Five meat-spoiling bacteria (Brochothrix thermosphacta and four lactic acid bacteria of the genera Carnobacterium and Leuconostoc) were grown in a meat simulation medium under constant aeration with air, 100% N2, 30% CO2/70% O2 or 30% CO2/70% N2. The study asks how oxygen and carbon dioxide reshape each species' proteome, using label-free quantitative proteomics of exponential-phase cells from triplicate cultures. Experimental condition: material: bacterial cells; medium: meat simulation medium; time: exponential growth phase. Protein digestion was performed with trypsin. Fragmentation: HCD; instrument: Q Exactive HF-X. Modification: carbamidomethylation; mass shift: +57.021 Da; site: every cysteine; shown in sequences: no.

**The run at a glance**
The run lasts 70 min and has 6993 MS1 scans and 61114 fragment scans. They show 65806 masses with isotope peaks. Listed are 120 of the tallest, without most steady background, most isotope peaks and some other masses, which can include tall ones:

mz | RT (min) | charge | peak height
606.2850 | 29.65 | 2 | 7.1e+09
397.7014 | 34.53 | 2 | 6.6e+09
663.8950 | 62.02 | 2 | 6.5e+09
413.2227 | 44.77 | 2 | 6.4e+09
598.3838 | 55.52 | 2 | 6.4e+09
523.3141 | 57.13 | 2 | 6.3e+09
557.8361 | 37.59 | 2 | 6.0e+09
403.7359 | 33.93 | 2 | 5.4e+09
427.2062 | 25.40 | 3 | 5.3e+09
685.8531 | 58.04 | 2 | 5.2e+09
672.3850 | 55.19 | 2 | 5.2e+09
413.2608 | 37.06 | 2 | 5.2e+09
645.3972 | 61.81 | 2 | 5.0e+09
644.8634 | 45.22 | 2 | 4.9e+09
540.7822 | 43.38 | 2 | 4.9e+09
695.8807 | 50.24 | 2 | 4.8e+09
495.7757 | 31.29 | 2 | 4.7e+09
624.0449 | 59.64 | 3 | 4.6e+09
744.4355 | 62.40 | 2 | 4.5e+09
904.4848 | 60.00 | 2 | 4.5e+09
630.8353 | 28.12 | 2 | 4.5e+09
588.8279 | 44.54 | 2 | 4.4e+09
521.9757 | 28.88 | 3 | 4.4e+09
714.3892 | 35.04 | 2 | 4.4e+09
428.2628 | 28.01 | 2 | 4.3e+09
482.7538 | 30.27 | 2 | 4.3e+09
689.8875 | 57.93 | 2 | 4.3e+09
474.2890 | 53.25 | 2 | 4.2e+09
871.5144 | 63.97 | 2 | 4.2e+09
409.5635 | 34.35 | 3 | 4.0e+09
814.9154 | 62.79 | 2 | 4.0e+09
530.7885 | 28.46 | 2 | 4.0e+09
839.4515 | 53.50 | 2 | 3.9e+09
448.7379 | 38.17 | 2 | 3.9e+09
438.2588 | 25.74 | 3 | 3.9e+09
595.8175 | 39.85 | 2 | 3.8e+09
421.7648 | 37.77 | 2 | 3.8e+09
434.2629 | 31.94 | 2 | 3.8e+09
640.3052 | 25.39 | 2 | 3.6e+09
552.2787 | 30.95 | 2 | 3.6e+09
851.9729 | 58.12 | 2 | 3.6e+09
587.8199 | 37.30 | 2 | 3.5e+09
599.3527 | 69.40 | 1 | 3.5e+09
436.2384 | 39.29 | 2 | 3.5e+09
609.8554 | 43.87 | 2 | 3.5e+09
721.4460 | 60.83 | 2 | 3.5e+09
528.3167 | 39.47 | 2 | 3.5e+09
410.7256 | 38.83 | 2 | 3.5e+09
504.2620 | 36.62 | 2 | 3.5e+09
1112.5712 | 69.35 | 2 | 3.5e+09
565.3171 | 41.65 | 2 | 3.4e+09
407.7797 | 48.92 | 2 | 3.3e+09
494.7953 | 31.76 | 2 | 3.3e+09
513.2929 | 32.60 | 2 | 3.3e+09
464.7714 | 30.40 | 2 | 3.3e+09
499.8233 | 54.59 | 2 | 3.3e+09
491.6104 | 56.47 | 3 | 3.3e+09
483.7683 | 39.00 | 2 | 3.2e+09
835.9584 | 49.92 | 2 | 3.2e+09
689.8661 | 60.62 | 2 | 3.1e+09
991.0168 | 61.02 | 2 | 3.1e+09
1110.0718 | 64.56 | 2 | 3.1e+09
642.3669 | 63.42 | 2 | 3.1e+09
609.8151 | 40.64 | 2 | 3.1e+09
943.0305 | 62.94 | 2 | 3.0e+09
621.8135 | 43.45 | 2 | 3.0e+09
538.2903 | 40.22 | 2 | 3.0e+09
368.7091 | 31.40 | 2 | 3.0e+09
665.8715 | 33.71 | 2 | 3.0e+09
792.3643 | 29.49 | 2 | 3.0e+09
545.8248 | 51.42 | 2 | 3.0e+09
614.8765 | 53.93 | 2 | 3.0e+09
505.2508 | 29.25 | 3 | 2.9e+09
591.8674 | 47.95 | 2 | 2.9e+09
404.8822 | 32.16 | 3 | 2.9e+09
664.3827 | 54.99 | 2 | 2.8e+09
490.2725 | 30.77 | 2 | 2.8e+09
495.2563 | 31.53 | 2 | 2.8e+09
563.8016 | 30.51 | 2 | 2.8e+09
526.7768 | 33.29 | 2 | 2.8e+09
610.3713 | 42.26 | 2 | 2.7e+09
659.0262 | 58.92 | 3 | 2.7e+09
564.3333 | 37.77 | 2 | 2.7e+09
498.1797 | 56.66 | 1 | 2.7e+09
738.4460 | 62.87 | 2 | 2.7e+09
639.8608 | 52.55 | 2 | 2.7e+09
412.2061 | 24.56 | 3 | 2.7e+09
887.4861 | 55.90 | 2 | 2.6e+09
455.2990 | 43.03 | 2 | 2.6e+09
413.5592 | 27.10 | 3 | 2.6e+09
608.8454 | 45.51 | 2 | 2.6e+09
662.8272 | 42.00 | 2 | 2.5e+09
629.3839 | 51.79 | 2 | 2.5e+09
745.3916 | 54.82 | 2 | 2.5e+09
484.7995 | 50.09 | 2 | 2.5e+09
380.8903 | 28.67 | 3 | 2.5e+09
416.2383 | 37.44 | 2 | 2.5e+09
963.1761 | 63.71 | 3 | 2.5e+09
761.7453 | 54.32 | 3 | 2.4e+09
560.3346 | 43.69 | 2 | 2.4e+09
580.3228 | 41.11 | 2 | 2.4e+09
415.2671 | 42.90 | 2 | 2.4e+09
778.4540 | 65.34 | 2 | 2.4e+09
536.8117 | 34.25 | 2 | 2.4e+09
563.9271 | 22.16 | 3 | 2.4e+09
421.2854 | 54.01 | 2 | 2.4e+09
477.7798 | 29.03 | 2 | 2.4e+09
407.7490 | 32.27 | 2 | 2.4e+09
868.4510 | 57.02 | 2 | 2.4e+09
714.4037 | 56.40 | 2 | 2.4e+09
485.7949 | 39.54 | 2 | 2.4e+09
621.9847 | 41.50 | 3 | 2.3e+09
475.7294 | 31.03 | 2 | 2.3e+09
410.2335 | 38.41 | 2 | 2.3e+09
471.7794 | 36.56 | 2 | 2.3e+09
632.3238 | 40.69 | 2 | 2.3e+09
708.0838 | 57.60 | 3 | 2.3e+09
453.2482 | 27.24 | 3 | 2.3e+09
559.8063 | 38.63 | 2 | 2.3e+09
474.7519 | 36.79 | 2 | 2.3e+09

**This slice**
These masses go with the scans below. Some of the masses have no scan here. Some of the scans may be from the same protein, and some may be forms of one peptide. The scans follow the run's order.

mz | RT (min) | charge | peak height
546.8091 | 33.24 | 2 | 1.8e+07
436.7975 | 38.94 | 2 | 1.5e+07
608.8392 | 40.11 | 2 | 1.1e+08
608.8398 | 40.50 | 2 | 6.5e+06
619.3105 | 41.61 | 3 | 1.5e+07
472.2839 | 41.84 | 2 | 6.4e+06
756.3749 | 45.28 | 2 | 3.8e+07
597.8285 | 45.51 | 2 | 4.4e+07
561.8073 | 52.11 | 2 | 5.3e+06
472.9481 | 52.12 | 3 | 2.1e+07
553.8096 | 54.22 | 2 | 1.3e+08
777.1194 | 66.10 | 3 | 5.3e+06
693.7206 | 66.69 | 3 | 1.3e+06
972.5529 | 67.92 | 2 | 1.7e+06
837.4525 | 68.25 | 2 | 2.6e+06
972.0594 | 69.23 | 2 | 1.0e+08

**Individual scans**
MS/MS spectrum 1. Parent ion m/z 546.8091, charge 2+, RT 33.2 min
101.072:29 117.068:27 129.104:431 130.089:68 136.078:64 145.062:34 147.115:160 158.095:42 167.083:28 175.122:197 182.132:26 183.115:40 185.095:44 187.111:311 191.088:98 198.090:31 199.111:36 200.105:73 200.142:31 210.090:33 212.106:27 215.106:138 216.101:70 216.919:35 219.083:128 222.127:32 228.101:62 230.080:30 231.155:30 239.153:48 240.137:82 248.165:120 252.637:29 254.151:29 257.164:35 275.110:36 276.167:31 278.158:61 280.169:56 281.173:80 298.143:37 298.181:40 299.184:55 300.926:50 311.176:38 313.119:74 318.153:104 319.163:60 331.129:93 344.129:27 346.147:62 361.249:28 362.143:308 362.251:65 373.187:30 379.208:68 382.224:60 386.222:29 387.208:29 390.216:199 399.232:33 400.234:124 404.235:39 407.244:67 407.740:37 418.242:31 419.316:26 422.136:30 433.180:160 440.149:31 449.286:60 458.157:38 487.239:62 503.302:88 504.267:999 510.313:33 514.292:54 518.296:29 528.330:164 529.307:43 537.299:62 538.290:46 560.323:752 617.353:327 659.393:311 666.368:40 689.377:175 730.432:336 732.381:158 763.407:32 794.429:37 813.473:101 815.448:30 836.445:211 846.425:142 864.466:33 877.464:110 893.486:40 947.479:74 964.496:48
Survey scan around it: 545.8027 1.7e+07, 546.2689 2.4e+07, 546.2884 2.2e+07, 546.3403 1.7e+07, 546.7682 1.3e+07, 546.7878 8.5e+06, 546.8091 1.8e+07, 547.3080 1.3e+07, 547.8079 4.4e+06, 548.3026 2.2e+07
Sequence: KQFPNVTMK (highly likely)
From: UDP-N-acetylenolpyruvoylglucosamine reductase (murB, A0A2R8A315)
Labelled peaks:
147.115,y1
278.158,y2
379.208,y3
689.377,y6
836.445,y7
964.496,y8
257.164,b2
404.235,b3
815.448,b7
129.104,y1-H2O
130.089,y1-NH3
947.479,y8-NH3
239.153,b2-H2O
240.137,b2-NH3
386.222,b3-H2O
387.208,b3-NH3
399.232,b7-H2O(2+)
538.290,precursor-NH3(2+)
101.072,immonium Q
Probable co-eluting peptide: DVM(ox)AVGISQR (2+), giving y1 175.122, b2 215.106, b3 362.143, y3 390.216, b4 433.180, y4 503.302, y5 560.323, y6 659.393, y7 730.432, y8 877.464

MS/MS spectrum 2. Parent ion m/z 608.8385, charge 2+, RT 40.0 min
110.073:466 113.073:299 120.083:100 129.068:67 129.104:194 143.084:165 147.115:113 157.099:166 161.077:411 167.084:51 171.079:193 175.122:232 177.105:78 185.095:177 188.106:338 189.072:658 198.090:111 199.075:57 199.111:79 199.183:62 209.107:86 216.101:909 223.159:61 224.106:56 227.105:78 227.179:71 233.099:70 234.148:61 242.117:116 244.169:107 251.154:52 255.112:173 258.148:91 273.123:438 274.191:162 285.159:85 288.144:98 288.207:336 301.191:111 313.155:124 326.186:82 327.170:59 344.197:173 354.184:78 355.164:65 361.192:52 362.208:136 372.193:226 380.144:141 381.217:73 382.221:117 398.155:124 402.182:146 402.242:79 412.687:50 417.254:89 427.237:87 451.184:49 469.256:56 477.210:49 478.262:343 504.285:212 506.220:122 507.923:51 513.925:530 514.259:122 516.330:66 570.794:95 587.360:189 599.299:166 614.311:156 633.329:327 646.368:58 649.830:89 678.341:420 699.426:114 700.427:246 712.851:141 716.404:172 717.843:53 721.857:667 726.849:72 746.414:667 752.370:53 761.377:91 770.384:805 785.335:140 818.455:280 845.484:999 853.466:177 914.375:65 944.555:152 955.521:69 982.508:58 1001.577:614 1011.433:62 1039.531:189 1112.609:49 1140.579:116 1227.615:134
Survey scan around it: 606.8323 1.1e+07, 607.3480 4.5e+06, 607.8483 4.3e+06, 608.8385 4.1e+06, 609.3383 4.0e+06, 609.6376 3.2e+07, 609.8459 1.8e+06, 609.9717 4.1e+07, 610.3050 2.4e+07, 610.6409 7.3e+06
Sequence: NTGVVLETEVR (almost certain)
From: UDP-N-acetylenolpyruvoylglucosamine reductase (murB, A0A2R8A315)
Labelled peaks:
175.122,y1
274.191,y2
504.285,y4
633.329,y5
746.414,y6
845.484,y7
944.555,y8
1001.577,y9
216.101,b2
273.123,b3
372.193,b4
198.090,b2-H2O
199.075,b2-NH3
255.112,b3-H2O
354.184,b4-H2O
355.164,b4-NH3
188.106,a2
344.197,a4
258.148,internal TGV
Probable co-eluting peptide: GMVPSGASTGEHEAVELR (3+), giving b2 189.072, b3 288.144, y2 288.207, y3 417.254, y5 587.360, y6 716.404, y7 853.466, y8 982.508, y9 1039.531, y10 1140.579, y11 1227.615

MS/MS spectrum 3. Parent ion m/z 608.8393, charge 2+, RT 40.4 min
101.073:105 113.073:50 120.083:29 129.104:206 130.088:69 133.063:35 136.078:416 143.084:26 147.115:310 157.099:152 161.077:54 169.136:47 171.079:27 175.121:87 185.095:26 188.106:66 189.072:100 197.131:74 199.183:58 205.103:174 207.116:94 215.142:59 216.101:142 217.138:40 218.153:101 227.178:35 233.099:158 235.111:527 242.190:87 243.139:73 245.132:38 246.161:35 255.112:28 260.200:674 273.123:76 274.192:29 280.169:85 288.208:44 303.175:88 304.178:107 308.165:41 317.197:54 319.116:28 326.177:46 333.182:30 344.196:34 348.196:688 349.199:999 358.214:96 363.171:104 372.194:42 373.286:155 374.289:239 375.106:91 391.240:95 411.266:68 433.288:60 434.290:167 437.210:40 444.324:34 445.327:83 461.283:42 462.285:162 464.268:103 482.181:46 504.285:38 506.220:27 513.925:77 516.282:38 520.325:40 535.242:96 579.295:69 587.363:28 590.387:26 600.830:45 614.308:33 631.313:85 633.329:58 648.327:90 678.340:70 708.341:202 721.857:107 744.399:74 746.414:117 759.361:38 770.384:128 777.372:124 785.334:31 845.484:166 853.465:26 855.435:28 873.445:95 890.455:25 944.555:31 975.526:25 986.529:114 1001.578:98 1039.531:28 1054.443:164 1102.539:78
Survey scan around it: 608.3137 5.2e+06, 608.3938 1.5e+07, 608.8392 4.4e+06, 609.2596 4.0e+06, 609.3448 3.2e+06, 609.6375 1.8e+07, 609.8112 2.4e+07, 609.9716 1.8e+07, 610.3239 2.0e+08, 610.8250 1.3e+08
Same precursor as scan 2 and at about the same time. Recurring here: that scan's y1, y2, y4, y5, y6, y7, y8 and y9.
Sequence: NTGVVLETEVR (highly likely)
From: UDP-N-acetylenolpyruvoylglucosamine reductase (murB, A0A2R8A315)
Labelled peaks:
175.121,y1
274.192,y2
504.285,y4
633.329,y5
746.414,y6
845.484,y7
944.555,y8
1001.578,y9
216.101,b2
273.123,b3
372.194,b4
308.165,y5-H2O(2+)
464.268,y8-NH3(2+)
255.112,b3-H2O
188.106,a2
344.196,a4
Probable co-eluting peptide: TMIELDGTPNK (2+), giving y1 147.115, b2 233.099, y3 358.214, y5 516.282, y6 631.313, y7 744.399, y8 873.445, y9 986.529

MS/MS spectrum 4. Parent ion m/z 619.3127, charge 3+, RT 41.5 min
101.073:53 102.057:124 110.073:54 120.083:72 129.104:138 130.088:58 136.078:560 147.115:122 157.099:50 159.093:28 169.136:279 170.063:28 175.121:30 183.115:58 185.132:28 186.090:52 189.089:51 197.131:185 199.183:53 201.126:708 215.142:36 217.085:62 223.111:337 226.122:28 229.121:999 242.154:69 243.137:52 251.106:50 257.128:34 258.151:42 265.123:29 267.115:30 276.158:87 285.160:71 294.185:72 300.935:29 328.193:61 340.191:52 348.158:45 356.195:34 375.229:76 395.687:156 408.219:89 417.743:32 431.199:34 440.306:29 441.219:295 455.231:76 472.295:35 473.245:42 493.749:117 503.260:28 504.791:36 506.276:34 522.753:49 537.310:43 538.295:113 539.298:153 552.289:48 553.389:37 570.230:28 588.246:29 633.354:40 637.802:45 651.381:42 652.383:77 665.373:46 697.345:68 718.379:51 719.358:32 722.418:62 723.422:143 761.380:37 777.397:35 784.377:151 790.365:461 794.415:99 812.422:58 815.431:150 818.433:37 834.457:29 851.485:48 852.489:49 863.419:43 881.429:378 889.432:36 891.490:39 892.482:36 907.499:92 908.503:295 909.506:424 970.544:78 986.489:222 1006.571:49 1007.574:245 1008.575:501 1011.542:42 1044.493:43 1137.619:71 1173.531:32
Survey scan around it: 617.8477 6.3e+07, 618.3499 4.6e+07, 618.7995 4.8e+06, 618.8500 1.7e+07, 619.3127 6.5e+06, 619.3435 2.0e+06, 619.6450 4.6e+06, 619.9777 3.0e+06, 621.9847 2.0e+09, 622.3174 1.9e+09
Sequence: ESKQPLEYPSCGSVFK (almost certain)
From: UDP-N-acetylenolpyruvoylglucosamine reductase (murB, A0A2R8A315)
Labelled peaks:
147.115,y1
294.185,y2
197.131,y3(2+)
537.310,y5
697.345,y6
784.377,y7
881.429,y8
441.219,y8(2+)
1044.493,y9
522.753,y9(2+)
1173.531,y10
217.085,b2
473.245,b4
812.422,b7
129.104,y1-H2O
130.088,y1-NH3
863.419,y8-H2O
455.231,b4-H2O
552.289,b5-H2O
665.373,b6-H2O
794.415,b7-H2O
102.057,a1
189.089,a2
340.191,internal PLE
348.158,internal YPS
503.260,internal PLEY
101.073,immonium Q
120.083,immonium F
136.078,immonium Y
Probable co-eluting peptide: VEVGQAIYVEK (2+), giving b2 229.121, y2 276.158, b3 328.193, y3 375.229, y4 538.295, y5 651.381, y6 722.418, y8 907.499, y9 1006.571

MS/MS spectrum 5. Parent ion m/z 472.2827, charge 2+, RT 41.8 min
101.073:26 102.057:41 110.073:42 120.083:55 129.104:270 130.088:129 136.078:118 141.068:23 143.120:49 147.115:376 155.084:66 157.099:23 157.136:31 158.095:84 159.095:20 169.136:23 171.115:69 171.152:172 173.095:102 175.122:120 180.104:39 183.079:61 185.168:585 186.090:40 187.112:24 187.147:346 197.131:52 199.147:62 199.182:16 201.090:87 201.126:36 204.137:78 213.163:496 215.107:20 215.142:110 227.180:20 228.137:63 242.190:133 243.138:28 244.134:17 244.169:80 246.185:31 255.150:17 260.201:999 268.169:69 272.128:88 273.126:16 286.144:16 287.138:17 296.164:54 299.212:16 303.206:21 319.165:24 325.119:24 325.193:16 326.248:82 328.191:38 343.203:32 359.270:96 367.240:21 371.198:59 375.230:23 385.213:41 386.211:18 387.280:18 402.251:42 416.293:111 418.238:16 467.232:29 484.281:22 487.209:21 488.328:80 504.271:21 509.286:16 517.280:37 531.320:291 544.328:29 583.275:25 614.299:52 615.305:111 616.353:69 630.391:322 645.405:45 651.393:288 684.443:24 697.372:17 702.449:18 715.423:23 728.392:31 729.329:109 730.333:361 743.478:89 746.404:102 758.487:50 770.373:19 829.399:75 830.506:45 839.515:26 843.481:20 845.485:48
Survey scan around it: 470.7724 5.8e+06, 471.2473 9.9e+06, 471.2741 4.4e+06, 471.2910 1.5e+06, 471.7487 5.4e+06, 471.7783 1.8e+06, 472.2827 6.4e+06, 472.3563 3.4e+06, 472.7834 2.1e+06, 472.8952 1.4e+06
Sequence: EAIVDGVIK (almost certain)
From: TetR/AcrR family transcriptional regulator (CKN69_05450, A0A5F0N1D6)
Labelled peaks:
147.115,y1
260.201,y2
359.270,y3
416.293,y4
531.320,y5
630.391,y6
743.478,y7
201.090,b2
129.104,y1-H2O
130.088,y1-NH3
242.190,y2-H2O
183.079,b2-H2O
296.164,b3-H2O
102.057,a1
173.095,a2
272.128,internal VDG
371.198,internal VDGV
385.213,internal IVDG
Probable co-eluting peptide: VVEIEDLK (2+), giving b2 199.147, b3 328.191, y3 375.230, y4 504.271, y6 746.404

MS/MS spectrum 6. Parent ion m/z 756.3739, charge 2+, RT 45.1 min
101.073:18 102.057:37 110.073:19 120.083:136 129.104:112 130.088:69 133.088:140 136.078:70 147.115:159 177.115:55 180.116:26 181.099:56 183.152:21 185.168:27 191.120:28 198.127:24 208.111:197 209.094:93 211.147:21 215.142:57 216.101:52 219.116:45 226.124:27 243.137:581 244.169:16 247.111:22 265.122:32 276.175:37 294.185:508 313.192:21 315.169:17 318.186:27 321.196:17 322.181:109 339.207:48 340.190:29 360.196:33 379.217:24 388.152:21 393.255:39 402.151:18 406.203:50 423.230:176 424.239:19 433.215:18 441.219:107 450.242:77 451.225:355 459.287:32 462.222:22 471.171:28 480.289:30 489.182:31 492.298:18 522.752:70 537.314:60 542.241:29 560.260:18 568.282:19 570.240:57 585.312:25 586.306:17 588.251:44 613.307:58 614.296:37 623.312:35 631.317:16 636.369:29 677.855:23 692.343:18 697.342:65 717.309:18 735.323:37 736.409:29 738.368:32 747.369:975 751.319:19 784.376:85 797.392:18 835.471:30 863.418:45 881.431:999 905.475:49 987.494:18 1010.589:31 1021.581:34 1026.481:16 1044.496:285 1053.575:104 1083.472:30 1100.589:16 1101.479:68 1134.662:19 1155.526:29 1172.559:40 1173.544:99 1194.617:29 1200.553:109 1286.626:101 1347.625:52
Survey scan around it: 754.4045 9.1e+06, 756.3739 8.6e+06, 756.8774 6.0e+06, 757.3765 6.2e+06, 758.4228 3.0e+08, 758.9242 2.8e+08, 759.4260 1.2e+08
Compared with scan 4, this peptide measures about 344.18 Da lighter. Recurring here: that scan's y5, y6, y7, y8, y8(2+), y9, y9(2+) and y10.
Sequence: QPLEYPSCGSVFK (almost certain)
From: UDP-N-acetylenolpyruvoylglucosamine reductase (murB, A0A2R8A315)
Labelled peaks:
147.115,y1
294.185,y2
393.255,y3
480.289,y4
537.314,y5
697.342,y6
784.376,y7
881.431,y8
441.219,y8(2+)
1044.496,y9
522.752,y9(2+)
1173.544,y10
1286.626,y11
692.343,y12(2+)
226.124,b2
339.207,b3
631.317,b5
129.104,y1-H2O
130.088,y1-NH3
276.175,y2-H2O
863.418,y8-H2O
1026.481,y9-H2O
1155.526,y10-H2O
208.111,b2-H2O
209.094,b2-NH3
321.196,b3-H2O
322.181,b3-NH3
450.242,b4-H2O
451.225,b4-NH3
613.307,b5-H2O
614.296,b5-NH3
797.392,b7-H2O
1101.479,b10-H2O
1200.553,b11-H2O
1347.625,b12-H2O
101.073,a1
198.127,a2
747.369,precursor-H2O(2+)
183.152,internal PL-CO
211.147,internal PL
215.142,internal LE-CO
243.137,internal LE
340.190,internal PLE
402.151,internal PSCG
406.203,internal LEY
489.182,internal PSCGS
588.251,internal PSCGSV
102.057,immonium E
120.083,immonium F
136.078,immonium Y

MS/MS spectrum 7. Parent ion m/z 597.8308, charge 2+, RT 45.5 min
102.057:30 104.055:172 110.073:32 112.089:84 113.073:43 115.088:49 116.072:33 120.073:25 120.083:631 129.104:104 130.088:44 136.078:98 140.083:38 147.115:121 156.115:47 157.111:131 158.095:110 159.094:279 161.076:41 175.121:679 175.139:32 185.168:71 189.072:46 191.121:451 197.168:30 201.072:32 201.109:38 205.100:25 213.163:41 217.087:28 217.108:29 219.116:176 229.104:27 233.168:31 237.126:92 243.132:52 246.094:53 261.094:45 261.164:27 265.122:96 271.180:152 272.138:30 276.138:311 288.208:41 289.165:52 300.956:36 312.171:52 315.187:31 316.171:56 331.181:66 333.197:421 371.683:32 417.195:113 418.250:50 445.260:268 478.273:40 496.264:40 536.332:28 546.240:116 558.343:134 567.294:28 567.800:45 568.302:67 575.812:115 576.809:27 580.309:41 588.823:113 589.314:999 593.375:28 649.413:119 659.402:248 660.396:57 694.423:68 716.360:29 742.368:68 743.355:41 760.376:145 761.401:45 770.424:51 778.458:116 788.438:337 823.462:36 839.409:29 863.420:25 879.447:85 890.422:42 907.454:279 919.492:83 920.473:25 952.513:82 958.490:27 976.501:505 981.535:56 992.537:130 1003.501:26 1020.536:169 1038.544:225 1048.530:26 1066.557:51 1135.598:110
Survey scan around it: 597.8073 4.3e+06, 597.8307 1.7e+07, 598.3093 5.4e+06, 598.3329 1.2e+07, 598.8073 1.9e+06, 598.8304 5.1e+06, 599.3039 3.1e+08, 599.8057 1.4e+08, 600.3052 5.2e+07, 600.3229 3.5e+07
Sequence: RMEELTFLR (highly likely)
From: UDP-N-acetylenolpyruvoylglucosamine reductase (murB, A0A2R8A315)
Labelled peaks:
175.121,y1
288.208,y2
536.332,y4
649.413,y5
778.458,y6
1038.544,y8
417.195,b3
546.240,b4
760.376,b6
907.454,b7
1020.536,b8
157.111,y1-H2O
158.095,y1-NH3
271.180,y2-NH3
418.250,y3-NH3
742.368,b6-H2O
743.355,b6-NH3
371.683,b6-H2O(2+)
890.422,b7-NH3
1003.501,b8-NH3
879.447,a7
992.537,a8
588.823,precursor-H2O(2+)
589.314,precursor-NH3(2+)
102.057,immonium E
104.055,immonium M
112.089,immonium R-NH3
120.083,immonium F
Probable co-eluting peptide: AFGMETIGVNR (2+), giving b2 219.116, b3 276.138, y2 289.165, y4 445.260, y5 558.343, y7 788.438, y9 976.501

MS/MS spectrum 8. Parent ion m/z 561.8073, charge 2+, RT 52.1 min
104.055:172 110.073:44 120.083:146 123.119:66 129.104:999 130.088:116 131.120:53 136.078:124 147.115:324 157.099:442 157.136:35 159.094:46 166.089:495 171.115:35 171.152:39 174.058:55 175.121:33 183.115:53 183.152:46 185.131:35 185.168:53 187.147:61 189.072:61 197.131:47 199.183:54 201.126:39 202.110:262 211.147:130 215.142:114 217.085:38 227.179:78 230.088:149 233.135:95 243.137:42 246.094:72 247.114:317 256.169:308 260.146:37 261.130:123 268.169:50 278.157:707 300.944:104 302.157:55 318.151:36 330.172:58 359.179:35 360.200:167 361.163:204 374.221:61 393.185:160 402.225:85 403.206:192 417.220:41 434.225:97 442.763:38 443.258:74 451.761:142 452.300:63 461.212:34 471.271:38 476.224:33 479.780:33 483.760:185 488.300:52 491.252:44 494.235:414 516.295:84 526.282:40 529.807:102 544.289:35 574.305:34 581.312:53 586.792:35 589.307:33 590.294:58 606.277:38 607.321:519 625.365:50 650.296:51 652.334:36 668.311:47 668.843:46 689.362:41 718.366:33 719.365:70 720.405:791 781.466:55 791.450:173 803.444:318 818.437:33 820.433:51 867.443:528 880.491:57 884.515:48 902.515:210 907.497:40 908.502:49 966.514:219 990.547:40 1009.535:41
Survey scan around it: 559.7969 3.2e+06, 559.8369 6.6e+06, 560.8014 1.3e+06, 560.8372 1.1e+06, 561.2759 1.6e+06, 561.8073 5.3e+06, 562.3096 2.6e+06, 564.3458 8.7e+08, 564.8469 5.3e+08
Sequence: GVVM(ox)ILTDMK (almost certain)
From: UDP-N-acetylenolpyruvoylglucosamine reductase (murB, A0A2R8A315)
Labelled peaks:
147.115,y1
278.157,y2
393.185,y3
494.235,y4
607.321,y5
720.405,y6
867.443,y7
434.225,y7(2+)
966.514,y8
483.760,y8(2+)
157.099,b2
256.169,b3
403.206,b4
516.295,b5
130.088,y1-NH3
260.146,y2-H2O
261.130,y2-NH3
476.224,y4-H2O
589.307,y5-H2O
590.294,y5-NH3
803.444,y7-CH4SO
402.225,y7-CH4SO(2+)
902.515,y8-CH4SO
451.761,y8-CH4SO(2+)
129.104,a2
488.300,a5
529.807,precursor-CH4SO(2+)
187.147,internal LT-CO
197.131,internal LT-H2O
199.183,internal IL-CO
215.142,internal LT
217.085,internal TD
227.179,internal IL
247.114,internal VM(ox)
330.172,internal LTD
360.200,internal VM(ox)I
443.258,internal ILTD
461.212,internal LTDM
104.055,immonium M

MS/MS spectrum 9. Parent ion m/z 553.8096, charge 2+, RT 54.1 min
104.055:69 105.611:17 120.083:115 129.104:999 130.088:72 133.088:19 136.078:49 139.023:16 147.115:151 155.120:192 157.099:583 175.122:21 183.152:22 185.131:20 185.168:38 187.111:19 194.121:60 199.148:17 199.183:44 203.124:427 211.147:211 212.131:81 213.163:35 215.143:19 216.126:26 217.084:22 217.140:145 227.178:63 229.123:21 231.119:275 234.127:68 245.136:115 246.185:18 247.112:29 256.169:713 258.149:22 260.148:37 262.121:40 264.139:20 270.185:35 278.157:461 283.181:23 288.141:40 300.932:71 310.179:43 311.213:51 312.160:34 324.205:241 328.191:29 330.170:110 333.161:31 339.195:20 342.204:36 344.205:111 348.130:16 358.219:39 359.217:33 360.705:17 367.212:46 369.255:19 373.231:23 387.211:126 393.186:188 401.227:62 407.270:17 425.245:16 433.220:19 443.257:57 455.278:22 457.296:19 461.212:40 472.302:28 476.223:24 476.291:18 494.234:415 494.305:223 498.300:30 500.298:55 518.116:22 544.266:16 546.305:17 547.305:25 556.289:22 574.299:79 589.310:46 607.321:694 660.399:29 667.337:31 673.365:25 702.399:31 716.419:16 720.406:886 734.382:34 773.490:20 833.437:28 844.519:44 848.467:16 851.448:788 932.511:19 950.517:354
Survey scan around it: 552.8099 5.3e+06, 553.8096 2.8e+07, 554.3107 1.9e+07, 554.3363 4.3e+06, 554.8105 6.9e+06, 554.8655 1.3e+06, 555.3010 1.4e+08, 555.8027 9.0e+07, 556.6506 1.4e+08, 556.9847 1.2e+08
Compared with scan 8, the neutral mass is about 16.00 Da lighter. The peaks in common include scan 8's b2, b3, y1, y2, y3, y4, y5 and y6. Shifted by that mass: scan 8's b4 to 387.211, b5 to 500.298, y7 to 851.448, y8 to 950.517.
Sequence: GVVMILTDMK (almost certain)
From: UDP-N-acetylenolpyruvoylglucosamine reductase (murB, A0A2R8A315)
Labelled peaks:
147.115,y1
278.157,y2
393.186,y3
494.234,y4
607.321,y5
720.406,y6
360.705,y6(2+)
851.448,y7
950.517,y8
157.099,b2
256.169,b3
387.211,b4
500.298,b5
130.088,y1-NH3
260.148,y2-H2O
476.223,y4-H2O
589.310,y5-H2O
702.399,y6-H2O
833.437,y7-H2O
932.511,y8-H2O
129.104,a2
359.217,a4
472.302,a5
199.148,internal VV
199.183,internal IL-CO
203.124,internal VM-CO
215.143,internal LT
217.084,internal TD
217.140,internal MI-CO
227.178,internal IL
231.119,internal VM
245.136,internal MI
312.160,internal LTD-H2O
330.170,internal LTD
344.205,internal VMI
348.130,internal TDM
358.219,internal MIL
443.257,internal ILTD
461.212,internal LTDM
104.055,immonium M

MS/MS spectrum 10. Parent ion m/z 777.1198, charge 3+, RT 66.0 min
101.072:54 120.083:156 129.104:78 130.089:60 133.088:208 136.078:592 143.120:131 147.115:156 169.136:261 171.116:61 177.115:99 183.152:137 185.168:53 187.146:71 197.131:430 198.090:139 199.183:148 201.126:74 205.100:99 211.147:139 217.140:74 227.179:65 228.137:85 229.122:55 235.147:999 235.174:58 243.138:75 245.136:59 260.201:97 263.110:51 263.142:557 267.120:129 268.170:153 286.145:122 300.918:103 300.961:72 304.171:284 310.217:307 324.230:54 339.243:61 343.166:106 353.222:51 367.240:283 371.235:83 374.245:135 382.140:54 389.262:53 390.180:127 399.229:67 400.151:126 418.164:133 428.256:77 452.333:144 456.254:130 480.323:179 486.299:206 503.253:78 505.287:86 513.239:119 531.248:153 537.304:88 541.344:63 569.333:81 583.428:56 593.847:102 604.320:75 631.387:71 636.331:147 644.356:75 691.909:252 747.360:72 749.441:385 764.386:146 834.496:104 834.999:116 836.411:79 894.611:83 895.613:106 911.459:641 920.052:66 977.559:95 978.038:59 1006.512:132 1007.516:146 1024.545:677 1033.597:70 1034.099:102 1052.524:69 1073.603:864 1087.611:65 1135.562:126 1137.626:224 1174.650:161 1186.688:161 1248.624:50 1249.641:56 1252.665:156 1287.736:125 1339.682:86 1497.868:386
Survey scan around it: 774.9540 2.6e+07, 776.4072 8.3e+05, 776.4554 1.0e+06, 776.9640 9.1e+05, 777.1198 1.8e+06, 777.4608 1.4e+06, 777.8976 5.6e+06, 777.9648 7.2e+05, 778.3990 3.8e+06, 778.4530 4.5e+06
Sequence: YVLDGIGLPILSDDLIENIKK via the M+1 peak (highly likely)
From: TetR/AcrR family transcriptional regulator (CKN69_05450, A0A5F0N1D6)
Labelled peaks:
147.115,y1
631.387,y5
1087.611,y9
1174.650,y10
1287.736,y11
1497.868,y13
749.441,y13(2+)
834.496,y15(2+)
1033.597,y19(2+)
263.142,b2
129.104,y1-H2O
130.089,y1-NH3
691.909,y12-H2O(2+)
245.136,b2-H2O
235.147,a2
228.137,internal GIG
268.170,internal GLP
286.145,internal LDG
324.230,internal LPI
343.166,internal DGIG
399.229,internal LDGI
136.078,immonium Y
834.999,y15(2+) isotope
1034.099,y19(2+) isotope

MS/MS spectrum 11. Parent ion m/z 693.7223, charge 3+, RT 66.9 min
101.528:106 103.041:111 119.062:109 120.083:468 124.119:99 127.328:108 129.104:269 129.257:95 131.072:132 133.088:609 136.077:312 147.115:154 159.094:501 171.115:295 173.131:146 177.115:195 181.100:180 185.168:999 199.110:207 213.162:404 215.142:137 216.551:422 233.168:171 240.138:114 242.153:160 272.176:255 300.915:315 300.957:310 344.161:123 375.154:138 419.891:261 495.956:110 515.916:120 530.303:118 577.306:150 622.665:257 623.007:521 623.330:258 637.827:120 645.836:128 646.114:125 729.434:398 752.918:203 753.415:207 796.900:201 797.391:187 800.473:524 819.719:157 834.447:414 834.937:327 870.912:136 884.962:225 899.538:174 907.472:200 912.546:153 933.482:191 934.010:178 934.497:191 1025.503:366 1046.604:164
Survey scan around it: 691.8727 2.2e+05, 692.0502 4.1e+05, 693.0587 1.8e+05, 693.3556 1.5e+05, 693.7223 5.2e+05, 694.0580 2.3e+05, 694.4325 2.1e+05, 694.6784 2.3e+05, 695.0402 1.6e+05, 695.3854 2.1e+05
Sequence: unidentified

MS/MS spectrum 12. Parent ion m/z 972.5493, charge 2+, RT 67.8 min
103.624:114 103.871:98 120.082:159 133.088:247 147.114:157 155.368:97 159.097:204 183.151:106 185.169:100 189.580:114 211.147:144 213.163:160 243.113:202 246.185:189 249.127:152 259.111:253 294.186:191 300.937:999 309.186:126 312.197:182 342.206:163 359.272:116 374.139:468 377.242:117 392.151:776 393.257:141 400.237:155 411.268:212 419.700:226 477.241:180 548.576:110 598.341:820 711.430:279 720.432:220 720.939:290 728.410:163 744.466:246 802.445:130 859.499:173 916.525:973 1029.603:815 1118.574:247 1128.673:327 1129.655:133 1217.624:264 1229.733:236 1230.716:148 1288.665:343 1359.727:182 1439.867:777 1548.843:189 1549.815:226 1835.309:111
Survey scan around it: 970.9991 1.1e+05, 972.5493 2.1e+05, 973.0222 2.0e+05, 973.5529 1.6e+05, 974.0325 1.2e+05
Sequence: EFDLPLTVLGN(deam)ASNLIVK (highly likely)
From: UDP-N-acetylenolpyruvoylglucosamine reductase (murB, A0A2R8A315)
Labelled peaks:
147.114,y1
246.185,y2
359.272,y3
744.466,y7
859.499,y8
916.525,y9
1029.603,y10
1128.673,y11
1229.733,y12
1439.867,y14
720.432,y14(2+)
392.151,b3
711.430,y14-H2O(2+)
259.111,b2-H2O
374.139,b3-H2O
249.127,a2
183.151,internal LP-CO
185.169,internal VL-CO
211.147,internal LP
213.163,internal VL
294.186,internal PLT-H2O
312.197,internal PLT
411.268,internal PLTV
120.082,immonium F
720.939,y14(2+) isotope

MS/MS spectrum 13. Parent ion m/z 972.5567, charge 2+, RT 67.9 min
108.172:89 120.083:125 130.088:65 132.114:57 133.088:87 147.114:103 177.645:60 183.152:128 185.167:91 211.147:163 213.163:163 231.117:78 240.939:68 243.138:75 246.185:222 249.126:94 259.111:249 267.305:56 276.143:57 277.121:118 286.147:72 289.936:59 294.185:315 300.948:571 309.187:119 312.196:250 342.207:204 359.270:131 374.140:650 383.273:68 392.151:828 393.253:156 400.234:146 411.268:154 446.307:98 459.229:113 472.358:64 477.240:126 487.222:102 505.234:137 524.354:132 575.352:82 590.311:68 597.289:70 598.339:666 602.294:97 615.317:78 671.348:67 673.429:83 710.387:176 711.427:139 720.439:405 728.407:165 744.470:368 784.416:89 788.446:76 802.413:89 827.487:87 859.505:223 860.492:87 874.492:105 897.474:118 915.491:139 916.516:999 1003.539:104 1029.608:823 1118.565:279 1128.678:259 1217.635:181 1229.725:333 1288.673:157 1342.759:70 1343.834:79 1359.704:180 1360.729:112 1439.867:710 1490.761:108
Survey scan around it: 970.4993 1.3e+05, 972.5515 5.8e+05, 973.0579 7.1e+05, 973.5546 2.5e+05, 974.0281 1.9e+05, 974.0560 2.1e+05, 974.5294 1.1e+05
The same precursor as scan 12 and at about the same time. Shared peaks include scan 12's y7, y8, y9, y10, y11, y12, y14 and y14(2+).
Sequence: EFDLPLTVLGN(deam)ASNLIVK (almost certain)
From: UDP-N-acetylenolpyruvoylglucosamine reductase (murB, A0A2R8A315)
Labelled peaks:
147.114,y1
246.185,y2
359.270,y3
472.358,y4
673.429,y6
744.470,y7
859.505,y8
916.516,y9
1029.608,y10
1128.678,y11
1229.725,y12
1439.867,y14
720.439,y14(2+)
277.121,b2
392.151,b3
505.234,b4
602.294,b5
915.491,b8
130.088,y1-NH3
711.427,y14-H2O(2+)
259.111,b2-H2O
374.140,b3-H2O
487.222,b4-H2O
897.474,b8-H2O
249.126,a2
477.240,a4
183.152,internal LP-CO
185.167,internal VL-CO
211.147,internal LP
213.163,internal VL
294.185,internal PLT-H2O
312.196,internal PLT
411.268,internal PLTV
524.354,internal PLTVL
120.083,immonium F

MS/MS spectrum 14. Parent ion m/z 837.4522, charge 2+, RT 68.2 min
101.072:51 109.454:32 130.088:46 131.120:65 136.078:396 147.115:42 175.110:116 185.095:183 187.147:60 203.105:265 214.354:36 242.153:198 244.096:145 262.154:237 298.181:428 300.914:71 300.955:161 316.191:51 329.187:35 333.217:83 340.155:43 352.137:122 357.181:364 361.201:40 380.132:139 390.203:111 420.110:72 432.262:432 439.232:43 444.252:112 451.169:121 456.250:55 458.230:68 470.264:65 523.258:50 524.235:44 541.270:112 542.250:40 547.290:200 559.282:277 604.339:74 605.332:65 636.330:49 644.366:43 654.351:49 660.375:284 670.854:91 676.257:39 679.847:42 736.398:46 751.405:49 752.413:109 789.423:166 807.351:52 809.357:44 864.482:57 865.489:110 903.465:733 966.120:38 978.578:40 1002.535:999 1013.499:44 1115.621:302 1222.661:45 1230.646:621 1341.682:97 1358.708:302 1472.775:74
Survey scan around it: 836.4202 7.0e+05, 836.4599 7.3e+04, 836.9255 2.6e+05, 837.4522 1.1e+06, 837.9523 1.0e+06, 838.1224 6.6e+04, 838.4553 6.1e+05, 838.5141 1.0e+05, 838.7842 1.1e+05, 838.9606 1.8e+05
Sequence: TTIQDIVNELDGLSR (almost certain)
From: TetR/AcrR family transcriptional regulator (CKN69_05450, A0A5F0N1D6)
Labelled peaks:
262.154,y2
432.262,y4
547.290,y5
660.375,y6
789.423,y7
903.465,y8
1002.535,y9
1115.621,y10
1230.646,y11
1358.708,y12
736.398,y13(2+)
203.105,b2
316.191,b3
444.252,b4
559.282,b5
1341.682,y12-NH3
670.854,y12-H2O(2+)
185.095,b2-H2O
298.181,b3-H2O
541.270,b5-H2O
542.250,b5-NH3
654.351,b6-H2O
175.110,a2
242.153,internal IQ
244.096,internal QD
357.181,internal IQD
456.250,internal QDIV
458.230,internal TIQD
470.264,internal IQDI
101.072,immonium Q

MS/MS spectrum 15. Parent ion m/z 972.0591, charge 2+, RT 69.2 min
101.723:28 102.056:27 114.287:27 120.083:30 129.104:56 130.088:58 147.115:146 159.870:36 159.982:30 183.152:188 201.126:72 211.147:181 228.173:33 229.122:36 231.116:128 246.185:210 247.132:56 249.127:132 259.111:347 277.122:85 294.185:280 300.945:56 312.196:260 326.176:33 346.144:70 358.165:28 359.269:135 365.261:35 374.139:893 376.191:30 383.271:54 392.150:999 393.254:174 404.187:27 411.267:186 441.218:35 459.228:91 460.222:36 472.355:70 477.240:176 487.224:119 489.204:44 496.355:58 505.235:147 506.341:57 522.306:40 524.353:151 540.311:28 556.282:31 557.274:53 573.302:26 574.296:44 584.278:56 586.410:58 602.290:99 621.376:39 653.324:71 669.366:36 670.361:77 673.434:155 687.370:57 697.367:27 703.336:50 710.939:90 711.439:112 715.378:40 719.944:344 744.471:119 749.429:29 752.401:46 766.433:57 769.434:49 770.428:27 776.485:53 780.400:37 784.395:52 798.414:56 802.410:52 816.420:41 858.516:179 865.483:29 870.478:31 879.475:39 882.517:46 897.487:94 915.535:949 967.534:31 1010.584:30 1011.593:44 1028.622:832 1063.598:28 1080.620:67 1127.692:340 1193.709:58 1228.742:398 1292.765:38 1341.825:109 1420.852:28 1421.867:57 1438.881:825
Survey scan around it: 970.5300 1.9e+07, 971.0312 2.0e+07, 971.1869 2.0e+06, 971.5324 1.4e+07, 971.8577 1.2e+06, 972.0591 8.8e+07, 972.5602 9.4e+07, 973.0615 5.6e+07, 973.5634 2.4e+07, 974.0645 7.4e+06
Compared with scan 12, this peptide measures about 0.98 Da lighter. Recurring here: that scan's b3, y1, y2, y3 and y7. Moved by the same mass: that scan's y8 to 858.516, y9 to 915.535, y10 to 1028.622, y11 to 1127.692, y12 to 1228.742.
Sequence: EFDLPLTVLGNASNLIVK (almost certain)
From: UDP-N-acetylenolpyruvoylglucosamine reductase (murB, A0A2R8A315)
Labelled peaks:
147.115,y1
246.185,y2
359.269,y3
472.355,y4
673.434,y6
744.471,y7
858.516,y8
915.535,y9
1028.622,y10
1127.692,y11
1228.742,y12
1341.825,y13
1438.881,y14
719.944,y14(2+)
776.485,y15(2+)
277.122,b2
392.150,b3
505.235,b4
602.290,b5
715.378,b6
816.420,b7
129.104,y1-H2O
130.088,y1-NH3
228.173,y2-H2O
1011.593,y10-NH3
710.939,y14-H2O(2+)
259.111,b2-H2O
374.139,b3-H2O
487.224,b4-H2O
584.278,b5-H2O
697.367,b6-H2O
798.414,b7-H2O
897.487,b8-H2O
102.056,a1
249.127,a2
477.240,a4
574.296,a5
183.152,internal LP-CO
201.126,internal TV
211.147,internal LP
229.122,internal DL
294.185,internal PLT-H2O
312.196,internal PLT
326.176,internal DLP
376.191,internal FDL
411.267,internal PLTV
524.353,internal PLTVL
120.083,immonium F
711.439,y14-H2O(2+) isotope

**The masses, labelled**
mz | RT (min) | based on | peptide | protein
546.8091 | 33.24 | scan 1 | KQFPNVTMK | murB
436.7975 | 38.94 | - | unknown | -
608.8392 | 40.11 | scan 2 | NTGVVLETEVR | murB
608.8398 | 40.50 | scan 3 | NTGVVLETEVR | murB
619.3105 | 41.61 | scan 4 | ESKQPLEYPSCGSVFK | murB
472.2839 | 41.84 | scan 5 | EAIVDGVIK | TetR/AcrR family transcriptional regulator (A0A5F0N1D6)
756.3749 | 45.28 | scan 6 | QPLEYPSCGSVFK | murB
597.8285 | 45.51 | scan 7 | RMEELTFLR | murB
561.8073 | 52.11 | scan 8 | GVVM(ox)ILTDMK | murB
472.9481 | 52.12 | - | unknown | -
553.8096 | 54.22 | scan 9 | GVVMILTDMK | murB
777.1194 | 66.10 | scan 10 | YVLDGIGLPILSDDLIENIKK via the M+1 peak | TetR/AcrR family transcriptional regulator (A0A5F0N1D6)
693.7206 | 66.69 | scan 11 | unknown | -
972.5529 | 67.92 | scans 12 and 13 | EFDLPLTVLGN(deam)ASNLIVK | murB
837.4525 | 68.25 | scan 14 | TTIQDIVNELDGLSR | TetR/AcrR family transcriptional regulator (A0A5F0N1D6)
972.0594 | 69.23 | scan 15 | EFDLPLTVLGNASNLIVK | murB

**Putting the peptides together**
- Scans 1, 2, 3, 4, 6, 7, 8, 9, 12, 13 and 15: 7 peptides of UDP-N-acetylenolpyruvoylglucosamine reductase (murB, A0A2R8A315). These scans cover residues 8-16, 54-71, 77-86, 201-225 and 284-294 of its 302 residues.
- Scans 5, 10 and 14: 3 peptides of TetR/AcrR family transcriptional regulator (CKN69_05450, A0A5F0N1D6). These scans cover residues 30-44, 55-63 and 186-206 of its 218 residues.